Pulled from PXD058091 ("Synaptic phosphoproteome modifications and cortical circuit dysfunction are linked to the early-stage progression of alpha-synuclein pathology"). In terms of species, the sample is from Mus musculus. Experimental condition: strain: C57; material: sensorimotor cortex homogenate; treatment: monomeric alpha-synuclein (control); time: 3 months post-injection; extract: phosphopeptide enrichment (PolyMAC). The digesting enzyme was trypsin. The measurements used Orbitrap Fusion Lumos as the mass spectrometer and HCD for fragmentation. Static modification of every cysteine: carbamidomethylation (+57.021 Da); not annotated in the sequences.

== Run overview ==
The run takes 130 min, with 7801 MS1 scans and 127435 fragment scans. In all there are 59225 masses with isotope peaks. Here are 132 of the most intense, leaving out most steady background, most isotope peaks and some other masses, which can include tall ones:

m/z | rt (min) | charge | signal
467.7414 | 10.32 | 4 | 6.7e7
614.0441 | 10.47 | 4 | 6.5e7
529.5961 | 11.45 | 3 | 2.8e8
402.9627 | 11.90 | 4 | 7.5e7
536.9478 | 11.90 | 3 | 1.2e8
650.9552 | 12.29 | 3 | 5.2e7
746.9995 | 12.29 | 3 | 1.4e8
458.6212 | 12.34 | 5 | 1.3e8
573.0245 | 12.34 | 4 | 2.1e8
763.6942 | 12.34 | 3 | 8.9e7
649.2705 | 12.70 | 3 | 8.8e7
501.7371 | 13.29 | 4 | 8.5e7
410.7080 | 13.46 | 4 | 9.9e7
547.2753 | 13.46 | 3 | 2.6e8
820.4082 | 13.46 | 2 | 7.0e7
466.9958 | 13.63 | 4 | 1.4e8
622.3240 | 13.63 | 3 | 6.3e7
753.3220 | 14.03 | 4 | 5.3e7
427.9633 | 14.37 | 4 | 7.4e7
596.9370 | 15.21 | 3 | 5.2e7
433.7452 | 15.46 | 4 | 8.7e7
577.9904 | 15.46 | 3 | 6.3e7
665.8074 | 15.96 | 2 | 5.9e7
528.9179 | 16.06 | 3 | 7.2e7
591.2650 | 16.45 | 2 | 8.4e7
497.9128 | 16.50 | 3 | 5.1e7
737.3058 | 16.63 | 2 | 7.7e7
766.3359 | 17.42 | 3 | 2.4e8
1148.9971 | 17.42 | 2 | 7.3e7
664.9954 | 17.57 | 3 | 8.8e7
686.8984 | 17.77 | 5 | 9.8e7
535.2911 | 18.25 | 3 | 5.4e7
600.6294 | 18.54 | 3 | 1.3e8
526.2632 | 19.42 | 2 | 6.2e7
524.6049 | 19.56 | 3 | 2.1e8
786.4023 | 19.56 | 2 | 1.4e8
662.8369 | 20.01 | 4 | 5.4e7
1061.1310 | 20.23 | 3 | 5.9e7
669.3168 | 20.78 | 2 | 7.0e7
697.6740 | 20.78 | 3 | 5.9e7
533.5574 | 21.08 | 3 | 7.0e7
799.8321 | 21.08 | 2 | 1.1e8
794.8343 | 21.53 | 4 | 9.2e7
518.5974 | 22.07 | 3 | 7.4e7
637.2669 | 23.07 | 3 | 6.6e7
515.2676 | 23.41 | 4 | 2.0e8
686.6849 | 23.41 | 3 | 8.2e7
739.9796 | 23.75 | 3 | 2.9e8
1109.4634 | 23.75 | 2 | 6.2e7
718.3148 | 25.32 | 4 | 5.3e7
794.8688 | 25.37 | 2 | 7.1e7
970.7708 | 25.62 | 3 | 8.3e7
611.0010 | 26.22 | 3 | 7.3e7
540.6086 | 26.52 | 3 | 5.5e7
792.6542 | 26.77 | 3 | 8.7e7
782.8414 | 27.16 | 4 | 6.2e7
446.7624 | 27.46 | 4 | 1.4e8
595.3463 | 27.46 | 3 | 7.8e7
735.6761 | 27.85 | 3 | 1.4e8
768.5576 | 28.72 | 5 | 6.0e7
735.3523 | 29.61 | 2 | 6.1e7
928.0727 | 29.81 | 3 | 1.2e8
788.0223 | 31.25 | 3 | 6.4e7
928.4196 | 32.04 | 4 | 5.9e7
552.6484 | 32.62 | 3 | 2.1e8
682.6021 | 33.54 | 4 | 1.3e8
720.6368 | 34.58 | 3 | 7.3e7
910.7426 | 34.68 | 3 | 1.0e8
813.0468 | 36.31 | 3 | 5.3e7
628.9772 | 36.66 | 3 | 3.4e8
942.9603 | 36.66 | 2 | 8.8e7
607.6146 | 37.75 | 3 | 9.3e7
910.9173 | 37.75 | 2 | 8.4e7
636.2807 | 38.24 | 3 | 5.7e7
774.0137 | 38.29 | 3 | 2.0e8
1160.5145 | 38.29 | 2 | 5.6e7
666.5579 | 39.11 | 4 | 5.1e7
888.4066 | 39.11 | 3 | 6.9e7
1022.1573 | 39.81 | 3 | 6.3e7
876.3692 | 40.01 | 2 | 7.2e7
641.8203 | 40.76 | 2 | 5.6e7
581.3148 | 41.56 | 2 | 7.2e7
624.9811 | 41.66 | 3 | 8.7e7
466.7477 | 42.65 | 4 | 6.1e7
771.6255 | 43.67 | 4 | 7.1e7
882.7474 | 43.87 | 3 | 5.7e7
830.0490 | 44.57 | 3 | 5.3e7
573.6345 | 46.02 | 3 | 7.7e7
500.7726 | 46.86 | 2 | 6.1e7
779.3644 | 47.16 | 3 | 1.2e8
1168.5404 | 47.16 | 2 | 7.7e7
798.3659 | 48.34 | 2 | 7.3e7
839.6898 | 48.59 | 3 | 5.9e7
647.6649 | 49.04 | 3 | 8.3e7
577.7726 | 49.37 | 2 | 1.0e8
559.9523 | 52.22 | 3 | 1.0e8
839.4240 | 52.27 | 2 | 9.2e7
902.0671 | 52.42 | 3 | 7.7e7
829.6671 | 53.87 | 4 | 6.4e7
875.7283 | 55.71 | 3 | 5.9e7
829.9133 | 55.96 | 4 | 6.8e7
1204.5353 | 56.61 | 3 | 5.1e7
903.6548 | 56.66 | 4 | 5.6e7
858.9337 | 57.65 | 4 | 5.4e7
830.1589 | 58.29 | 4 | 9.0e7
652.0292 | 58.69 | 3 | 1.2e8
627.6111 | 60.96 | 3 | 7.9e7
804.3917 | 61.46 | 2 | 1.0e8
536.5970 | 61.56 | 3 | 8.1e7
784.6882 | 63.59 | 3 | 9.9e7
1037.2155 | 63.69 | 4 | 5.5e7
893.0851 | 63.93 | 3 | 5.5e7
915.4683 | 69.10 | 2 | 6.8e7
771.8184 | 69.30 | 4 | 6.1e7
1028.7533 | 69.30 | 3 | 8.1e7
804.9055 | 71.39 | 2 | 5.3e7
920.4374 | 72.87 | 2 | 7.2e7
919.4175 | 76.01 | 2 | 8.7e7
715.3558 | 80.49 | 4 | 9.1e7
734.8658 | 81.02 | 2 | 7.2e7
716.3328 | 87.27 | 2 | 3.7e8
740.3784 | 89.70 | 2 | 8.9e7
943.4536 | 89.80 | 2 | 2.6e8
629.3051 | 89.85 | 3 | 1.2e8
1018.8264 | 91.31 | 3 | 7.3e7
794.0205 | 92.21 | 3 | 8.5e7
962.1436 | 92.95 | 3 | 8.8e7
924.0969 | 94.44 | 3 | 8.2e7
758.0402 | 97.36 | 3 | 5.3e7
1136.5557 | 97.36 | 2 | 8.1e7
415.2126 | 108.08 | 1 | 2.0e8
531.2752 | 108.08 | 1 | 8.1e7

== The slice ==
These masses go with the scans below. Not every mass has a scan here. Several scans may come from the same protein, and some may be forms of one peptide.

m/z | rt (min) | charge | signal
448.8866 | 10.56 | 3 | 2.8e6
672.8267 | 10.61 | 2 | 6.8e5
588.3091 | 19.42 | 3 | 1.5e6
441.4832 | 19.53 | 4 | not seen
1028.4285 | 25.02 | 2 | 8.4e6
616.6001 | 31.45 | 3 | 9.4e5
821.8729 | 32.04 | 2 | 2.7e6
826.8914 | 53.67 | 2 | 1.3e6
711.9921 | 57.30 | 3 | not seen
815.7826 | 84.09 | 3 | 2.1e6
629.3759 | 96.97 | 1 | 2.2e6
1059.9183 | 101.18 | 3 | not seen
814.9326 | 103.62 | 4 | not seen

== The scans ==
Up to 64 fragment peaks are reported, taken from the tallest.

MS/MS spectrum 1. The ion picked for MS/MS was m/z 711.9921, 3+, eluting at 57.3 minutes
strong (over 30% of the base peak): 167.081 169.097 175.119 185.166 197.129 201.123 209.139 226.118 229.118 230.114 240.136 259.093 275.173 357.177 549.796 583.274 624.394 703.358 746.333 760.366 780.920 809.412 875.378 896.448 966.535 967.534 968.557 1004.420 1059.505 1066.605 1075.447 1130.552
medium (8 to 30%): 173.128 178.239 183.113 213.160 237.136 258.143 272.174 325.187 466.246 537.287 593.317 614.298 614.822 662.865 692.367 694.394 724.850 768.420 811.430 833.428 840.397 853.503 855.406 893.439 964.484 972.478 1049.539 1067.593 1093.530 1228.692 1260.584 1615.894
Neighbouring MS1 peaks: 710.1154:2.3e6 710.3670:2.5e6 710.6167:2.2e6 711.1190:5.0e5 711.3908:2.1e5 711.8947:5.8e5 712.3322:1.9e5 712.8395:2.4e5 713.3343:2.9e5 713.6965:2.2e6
Proposed peptide: HVQSMYEEAYSDYLKDR
Posterior probability: 0.99
Interpreted peaks:
mz,ion
175.119,y1
209.139,a2
237.136,b2
583.274,b5
694.394,y5
746.333,b6
809.412,y6
875.378,b7
896.448,y7
1004.420,b8
1059.505,y8
1075.447,b9
1130.552,y9

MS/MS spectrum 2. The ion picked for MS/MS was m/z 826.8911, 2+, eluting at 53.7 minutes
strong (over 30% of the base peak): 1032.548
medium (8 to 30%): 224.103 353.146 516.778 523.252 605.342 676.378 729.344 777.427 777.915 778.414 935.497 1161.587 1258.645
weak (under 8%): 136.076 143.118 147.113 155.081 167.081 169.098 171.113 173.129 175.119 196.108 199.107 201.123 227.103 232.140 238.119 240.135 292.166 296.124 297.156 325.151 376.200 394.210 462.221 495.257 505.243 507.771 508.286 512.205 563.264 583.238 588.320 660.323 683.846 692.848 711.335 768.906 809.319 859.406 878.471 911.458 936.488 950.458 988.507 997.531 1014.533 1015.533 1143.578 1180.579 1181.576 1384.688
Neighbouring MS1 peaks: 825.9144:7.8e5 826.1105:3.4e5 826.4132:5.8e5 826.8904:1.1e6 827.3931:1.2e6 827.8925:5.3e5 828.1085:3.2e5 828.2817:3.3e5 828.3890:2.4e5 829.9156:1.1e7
Proposed peptide: GLGS[+79.9663]PEPGTTAPYLGR
Posterior probability: 0.99
Interpreted peaks:
mz,ion
136.076,Y immonium
143.118,a2
155.081,internal PG
169.098,internal AP
171.113,b2
175.119,y1
199.107,internal PE-CO
227.103,internal PE
232.140,y2
297.156,b4-H3PO4
394.210,b5-H3PO4
507.771,y10-H2O^2
508.286,y4
516.778,y10^2
523.252,b6-H3PO4
588.320,y5-NH3
605.342,y5
676.378,y6
692.848,y14-H3PO4^2
777.427,y7
878.471,y8
935.497,y9
950.458,b11-H3PO4
1014.533,y10-H2O
1015.533,y10-H2O M+1
1032.548,y10
1143.578,y11-H2O
1161.587,y11
1258.645,y12
1384.688,y14-H3PO4

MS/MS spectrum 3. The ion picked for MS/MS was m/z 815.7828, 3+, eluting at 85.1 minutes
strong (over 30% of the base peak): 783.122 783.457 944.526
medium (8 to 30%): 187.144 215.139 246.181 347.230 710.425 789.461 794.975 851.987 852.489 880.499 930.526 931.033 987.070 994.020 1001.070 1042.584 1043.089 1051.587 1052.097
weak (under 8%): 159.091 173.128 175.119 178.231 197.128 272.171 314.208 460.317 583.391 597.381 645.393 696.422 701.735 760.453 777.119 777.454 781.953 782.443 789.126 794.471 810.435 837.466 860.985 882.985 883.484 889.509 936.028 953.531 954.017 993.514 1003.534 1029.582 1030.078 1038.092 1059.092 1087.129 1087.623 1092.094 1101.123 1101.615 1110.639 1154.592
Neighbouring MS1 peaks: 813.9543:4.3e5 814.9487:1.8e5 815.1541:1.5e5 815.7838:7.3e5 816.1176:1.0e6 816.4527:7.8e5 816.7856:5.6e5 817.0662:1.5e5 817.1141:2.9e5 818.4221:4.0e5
Proposed peptide: TIVIRPPFLRPEVS[+79.9663]DGQITVK
Posterior probability: 0.99
Interpreted peaks:
mz,ion
187.144,a2
197.128,b2-H2O
215.139,b2
246.181,y2
314.208,b3
347.230,y3
460.317,y4
583.391,b5
597.381,b10^2
645.393,y6
710.425,b12^2
783.122,precursor-H3PO4^3
783.457,precursor-H3PO4^3 M+1
794.471,b14-H3PO4^2
794.975,b14-H3PO4^2 M+1
851.987,b15-H3PO4^2
852.489,b15-H3PO4^2 M+1
880.499,b16-H3PO4^2
882.985,y16-H3PO4^2
883.484,y16-H3PO4^2 M+1
944.526,b17-H3PO4^2
993.514,b17^2
994.020,b17^2 M+1
1001.070,b18-H3PO4^2
1051.587,b19-H3PO4^2
1052.097,b19-H3PO4^2 M+1
1101.123,b20-H3PO4^2
1101.615,b20-H3PO4^2 M+1
1154.592,y11-H3PO4

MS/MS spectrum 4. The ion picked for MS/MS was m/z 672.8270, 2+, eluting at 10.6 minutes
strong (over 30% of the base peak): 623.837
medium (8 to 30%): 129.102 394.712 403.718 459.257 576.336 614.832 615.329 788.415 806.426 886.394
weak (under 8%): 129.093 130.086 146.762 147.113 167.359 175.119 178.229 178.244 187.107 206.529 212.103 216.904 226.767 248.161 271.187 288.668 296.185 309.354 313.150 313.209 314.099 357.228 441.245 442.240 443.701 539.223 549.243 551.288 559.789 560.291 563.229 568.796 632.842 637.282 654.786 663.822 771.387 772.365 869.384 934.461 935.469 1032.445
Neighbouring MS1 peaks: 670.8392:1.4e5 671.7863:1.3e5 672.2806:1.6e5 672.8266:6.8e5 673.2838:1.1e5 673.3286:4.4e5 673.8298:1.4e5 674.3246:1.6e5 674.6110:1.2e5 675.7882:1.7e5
Proposed peptide: RRPPS[+79.9663]PDPNTK
Posterior probability: 0.99
Interpreted peaks:
mz,ion
129.102,y1-H2O
130.086,y1-NH3
147.113,y1
212.103,internal PN
248.161,y2
288.668,b5-H3PO4^2
296.185,b2-NH3
313.150,internal PNT
313.209,b2
394.712,b7-H3PO4^2
441.245,y4-H2O
443.701,b7^2
459.257,y4
549.243,b9^2
576.336,b5-H3PO4
623.837,precursor-H3PO4^2
663.822,precursor-H2O^2
788.415,b7-H3PO4
886.394,b7
934.461,y9-H3PO4
935.469,y9-H3PO4 M+1
1032.445,y9

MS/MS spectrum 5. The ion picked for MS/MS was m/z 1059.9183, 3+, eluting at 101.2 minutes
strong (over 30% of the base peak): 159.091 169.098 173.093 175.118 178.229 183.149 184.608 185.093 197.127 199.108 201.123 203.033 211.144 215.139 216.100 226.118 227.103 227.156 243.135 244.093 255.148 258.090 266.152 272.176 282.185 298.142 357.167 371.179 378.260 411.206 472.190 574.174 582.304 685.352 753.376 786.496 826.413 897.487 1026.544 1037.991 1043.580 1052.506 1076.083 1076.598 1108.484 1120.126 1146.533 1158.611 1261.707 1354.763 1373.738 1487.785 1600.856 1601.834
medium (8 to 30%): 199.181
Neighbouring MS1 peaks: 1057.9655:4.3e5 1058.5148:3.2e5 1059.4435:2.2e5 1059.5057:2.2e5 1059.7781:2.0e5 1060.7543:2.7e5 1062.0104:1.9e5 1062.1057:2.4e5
Proposed peptide: IPCVDAGLISPLVQ[+0.9840]LLNSKDQEVLLQTGR
Posterior probability: 0.75
Close rivals: IPCVDAGLISPLVQLLN[+0.9840]SKDQEVLLQTGR, 0.10
These differ only in where the modification sits.
Interpreted peaks (first sequence):
mz,ion
175.118,y1
183.149,a2
211.144,b2
244.093,internal DAG
371.179,b3
786.496,y7
826.413,b8
1026.544,b10
1043.580,y9
1076.598,y19^2
1120.126,y20^2
1158.611,y10
1261.707,y23^2
1354.763,y25^2
1373.738,y12
1487.785,y13
1600.856,y14

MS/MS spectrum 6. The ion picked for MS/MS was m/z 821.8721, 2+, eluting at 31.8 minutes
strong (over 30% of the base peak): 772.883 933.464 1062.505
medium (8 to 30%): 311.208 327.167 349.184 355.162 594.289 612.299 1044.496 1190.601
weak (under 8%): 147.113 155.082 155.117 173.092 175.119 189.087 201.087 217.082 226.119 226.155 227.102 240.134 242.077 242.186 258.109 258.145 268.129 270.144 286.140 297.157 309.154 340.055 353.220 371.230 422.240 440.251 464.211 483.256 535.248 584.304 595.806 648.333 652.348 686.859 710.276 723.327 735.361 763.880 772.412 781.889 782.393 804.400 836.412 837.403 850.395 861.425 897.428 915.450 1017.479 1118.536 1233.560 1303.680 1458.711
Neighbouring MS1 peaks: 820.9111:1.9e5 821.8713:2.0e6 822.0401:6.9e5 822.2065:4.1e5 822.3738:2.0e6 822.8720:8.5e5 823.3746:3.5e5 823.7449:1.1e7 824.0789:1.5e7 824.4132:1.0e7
Proposed peptide: GDS[+79.9663]LKEPTSIADSSR
Posterior probability: 0.99
Interpreted peaks:
mz,ion
175.119,y1
189.087,internal TS
227.102,internal EP
240.134,internal KE-H2O
242.077,b3-H3PO4
242.186,internal LK
258.145,internal KE
268.129,internal PTS-H2O
286.140,internal PTS
340.055,b3
349.184,y3
353.220,internal LKE-H2O
355.162,b4-H3PO4
371.230,internal LKE
464.211,y4
483.256,b5-H3PO4
535.248,y5
595.806,y11^2
612.299,b6-H3PO4
648.333,y6
652.348,y12^2
686.859,y13-H3PO4^2
710.276,b6
735.361,y7
772.883,precursor-H3PO4^2
836.412,y8
897.428,b9-H3PO4
915.450,y9-H2O
933.464,y9
1044.496,y10-H2O
1062.505,y10
1190.601,y11
1303.680,y12

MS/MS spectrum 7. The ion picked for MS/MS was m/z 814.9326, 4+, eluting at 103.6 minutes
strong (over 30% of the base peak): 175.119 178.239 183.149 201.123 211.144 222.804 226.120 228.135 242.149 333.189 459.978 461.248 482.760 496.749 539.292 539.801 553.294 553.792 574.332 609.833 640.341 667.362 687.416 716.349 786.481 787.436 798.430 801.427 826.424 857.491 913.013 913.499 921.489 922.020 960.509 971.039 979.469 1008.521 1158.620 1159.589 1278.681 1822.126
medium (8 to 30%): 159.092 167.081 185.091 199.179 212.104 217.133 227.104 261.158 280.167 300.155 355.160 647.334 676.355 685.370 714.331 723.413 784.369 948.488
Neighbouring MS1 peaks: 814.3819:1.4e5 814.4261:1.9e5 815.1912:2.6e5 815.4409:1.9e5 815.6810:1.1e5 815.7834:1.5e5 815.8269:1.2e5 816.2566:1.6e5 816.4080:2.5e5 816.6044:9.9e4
Proposed peptide: IPCVDAGLIS[+79.9663]PLVQLLNSKDQEVLLQTGR
Posterior probability: 0.90
Interpreted peaks:
mz,ion
175.119,y1
183.149,a2
211.144,b2
242.149,internal AGL
333.189,y3
461.248,y4
574.332,y5
687.416,y6
786.481,y7
826.424,b8
857.491,y15^2
921.489,b9-H2O
971.039,y17^2
1008.521,b10-H3PO4
1158.620,y10
1159.589,y20^2

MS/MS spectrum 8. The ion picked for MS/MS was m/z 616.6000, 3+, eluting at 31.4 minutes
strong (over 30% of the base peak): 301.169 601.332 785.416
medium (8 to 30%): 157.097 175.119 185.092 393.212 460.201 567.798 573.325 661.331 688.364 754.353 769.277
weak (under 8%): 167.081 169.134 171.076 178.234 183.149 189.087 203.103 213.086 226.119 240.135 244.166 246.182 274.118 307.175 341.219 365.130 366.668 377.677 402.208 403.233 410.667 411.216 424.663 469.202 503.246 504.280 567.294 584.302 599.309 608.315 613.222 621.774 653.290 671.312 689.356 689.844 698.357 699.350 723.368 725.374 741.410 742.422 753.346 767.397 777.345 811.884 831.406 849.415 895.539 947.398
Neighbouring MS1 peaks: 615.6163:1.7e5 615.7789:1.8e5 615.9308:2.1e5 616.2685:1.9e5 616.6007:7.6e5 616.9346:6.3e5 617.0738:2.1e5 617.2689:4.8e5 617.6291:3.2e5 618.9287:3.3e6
Proposed peptide: TSS[+79.9663]KESS[+79.9663]PVPSPTLDR
Posterior probability: 0.50
Close rivals: TSSKES[+79.9663]S[+79.9663]PVPSPTLDR, 0.15; TS[+79.9663]SKESS[+79.9663]PVPSPTLDR, 0.10; TSS[+79.9663]KES[+79.9663]SPVPSPTLDR, 0.10
These differ only in where the modification sits.
Interpreted peaks (first sequence):
mz,ion
157.097,internal PS-CO
167.081,internal PS-H2O
171.076,b2-H2O
175.119,y1
185.092,internal PS
189.087,b2
301.169,y5^2
393.212,y7^2
403.233,y3
504.280,y4
584.302,y5-NH3
601.332,y5
613.222,b5
688.364,y6
769.277,b7-H3PO4
785.416,y7

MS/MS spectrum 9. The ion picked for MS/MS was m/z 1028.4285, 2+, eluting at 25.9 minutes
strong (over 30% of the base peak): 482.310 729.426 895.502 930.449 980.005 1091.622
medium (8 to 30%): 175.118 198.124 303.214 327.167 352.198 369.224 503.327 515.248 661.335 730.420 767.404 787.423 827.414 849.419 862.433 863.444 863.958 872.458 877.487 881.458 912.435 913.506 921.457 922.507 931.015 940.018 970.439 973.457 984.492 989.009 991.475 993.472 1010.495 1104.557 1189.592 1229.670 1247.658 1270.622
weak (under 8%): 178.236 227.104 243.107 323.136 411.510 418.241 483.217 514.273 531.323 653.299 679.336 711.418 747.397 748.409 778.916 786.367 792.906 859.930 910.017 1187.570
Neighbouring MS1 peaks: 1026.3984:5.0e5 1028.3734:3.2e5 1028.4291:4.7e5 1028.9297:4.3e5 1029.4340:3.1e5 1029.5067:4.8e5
Proposed peptide: T[+79.9663]SSKESS[+79.9663]PVPS[+79.9663]PTLDRK
Posterior probability: 0.25
Close rivals: T[+79.9663]SSKES[+79.9663]SPVPS[+79.9663]PTLDRK, 0.15; TSSKES[+79.9663]S[+79.9663]PVPS[+79.9663]PTLDRK, 0.10; TSS[+79.9663]KESS[+79.9663]PVPS[+79.9663]PTLDRK, 0.10
These differ only in where the modification sits.
Interpreted peaks (first sequence):
mz,ion
303.214,y2
418.241,y3
515.248,b5-H3PO4
531.323,y4
711.418,y6-H2O
729.426,y6
895.502,y8-H3PO4
993.472,y8
1091.622,y10-H3PO4
1189.592,y10

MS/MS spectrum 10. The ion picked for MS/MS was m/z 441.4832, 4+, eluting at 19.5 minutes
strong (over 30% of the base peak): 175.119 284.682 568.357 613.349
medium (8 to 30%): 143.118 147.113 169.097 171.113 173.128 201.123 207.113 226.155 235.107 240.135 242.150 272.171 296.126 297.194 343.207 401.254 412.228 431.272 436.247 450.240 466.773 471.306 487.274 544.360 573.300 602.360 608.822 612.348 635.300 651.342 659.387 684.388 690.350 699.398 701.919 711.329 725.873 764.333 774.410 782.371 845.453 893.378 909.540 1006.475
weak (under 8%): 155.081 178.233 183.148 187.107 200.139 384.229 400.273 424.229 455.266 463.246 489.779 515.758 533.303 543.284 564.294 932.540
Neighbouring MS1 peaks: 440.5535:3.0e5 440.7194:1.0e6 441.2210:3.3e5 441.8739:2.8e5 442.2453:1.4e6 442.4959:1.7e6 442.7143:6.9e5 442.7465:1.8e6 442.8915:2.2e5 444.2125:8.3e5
Proposed peptide: LQAAYAGDKADDIQKR
Posterior probability: 0.99
Interpreted peaks:
mz,ion
175.119,y1
242.150,b2
384.229,b4
431.272,y3
487.274,y8^2
544.360,y4
564.294,y10-H2O^2
573.300,y10^2
608.822,y11^2
659.387,y5
690.350,y12^2
725.873,y13^2
774.410,y6
845.453,y7

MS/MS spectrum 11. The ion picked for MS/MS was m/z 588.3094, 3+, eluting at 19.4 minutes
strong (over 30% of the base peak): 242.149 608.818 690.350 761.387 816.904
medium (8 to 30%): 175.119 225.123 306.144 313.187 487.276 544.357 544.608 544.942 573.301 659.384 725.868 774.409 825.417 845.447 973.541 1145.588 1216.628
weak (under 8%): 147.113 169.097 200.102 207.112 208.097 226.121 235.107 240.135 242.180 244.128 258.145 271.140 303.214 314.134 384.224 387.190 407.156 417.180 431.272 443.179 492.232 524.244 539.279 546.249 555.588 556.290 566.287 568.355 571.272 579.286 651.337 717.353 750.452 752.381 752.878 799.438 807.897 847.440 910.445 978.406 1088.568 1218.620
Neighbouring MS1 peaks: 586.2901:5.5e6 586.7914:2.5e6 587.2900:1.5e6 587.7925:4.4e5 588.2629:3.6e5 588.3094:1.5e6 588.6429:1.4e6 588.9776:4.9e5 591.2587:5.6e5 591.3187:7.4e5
The same neutral mass as scan 10, in a different charge state and at about the same time. Recurring here: scan 10's y5, y6, y7, y8^2, y10^2, y11^2, y12^2 and y13^2.
Proposed peptide: LQAAYAGDKADDIQKR
Posterior probability: 0.99
Interpreted peaks:
mz,ion
175.119,y1
200.102,internal QA
207.112,internal AY-CO
225.123,b2-NH3
235.107,internal AY
242.149,b2
244.128,internal DK
271.140,internal QAA
303.214,y2
306.144,internal AAY
313.187,b3
384.224,b4
407.156,internal YAGD
431.272,y3
487.276,y8^2
544.357,y4
573.301,y10^2
608.818,y11^2
659.384,y5
690.350,y12^2
717.353,y13-NH3^2
725.868,y13^2
752.381,y14-H2O^2
752.878,y14-NH3^2
761.387,y14^2
774.409,y6
816.904,y15-NH3^2
825.417,y15^2
845.447,y7
973.541,y8
1088.568,y9
1145.588,y10
1216.628,y11

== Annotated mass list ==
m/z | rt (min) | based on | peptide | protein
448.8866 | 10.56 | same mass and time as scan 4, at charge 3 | RRPPS[+79.9663]PDPNTK | Sptbn1
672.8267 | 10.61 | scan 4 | RRPPS[+79.9663]PDPNTK | Sptbn1
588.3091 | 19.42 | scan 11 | LQAAYAGDKADDIQKR | Sptbn1
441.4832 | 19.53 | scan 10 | LQAAYAGDKADDIQKR | Sptbn1
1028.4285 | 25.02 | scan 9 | T[+79.9663]SSKESS[+79.9663]PVPS[+79.9663]PTLDRK (only a guess) | Sptbn1, if the peptide is right
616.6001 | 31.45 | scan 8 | TSS[+79.9663]KESS[+79.9663]PVPSPTLDR (site uncertain) | Sptbn1
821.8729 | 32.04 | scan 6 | GDS[+79.9663]LKEPTSIADSSR | Zdhhc5
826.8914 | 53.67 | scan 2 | GLGS[+79.9663]PEPGTTAPYLGR | Zdhhc5
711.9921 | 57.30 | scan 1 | HVQSMYEEAYSDYLKDR | Tspan2
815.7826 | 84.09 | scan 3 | TIVIRPPFLRPEVS[+79.9663]DGQITVK | Zdhhc5
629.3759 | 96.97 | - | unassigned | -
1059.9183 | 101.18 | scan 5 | IPCVDAGLISPLVQ[+0.9840]LLNSKDQEVLLQTGR (site uncertain) | Rap1gds1
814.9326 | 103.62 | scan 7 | IPCVDAGLIS[+79.9663]PLVQLLNSKDQEVLLQTGR | Rap1gds1

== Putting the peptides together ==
- Scans 2, 3 and 6: 3 peptides of Palmitoyltransferase ZDHHC5 (Zdhhc5, Q8VDZ4). These scans cover residues 261-281, 378-392 and 618-633 of its 715 residues.
- Scans 4, 8, 10 and 11: 3 peptides of Spectrin beta chain, non-erythrocytic 1 (Sptbn1, Q62261). These scans cover residues 1870-1885, 2098-2108 and 2158-2173 of its 2363 residues. Scan 9 may belong here too.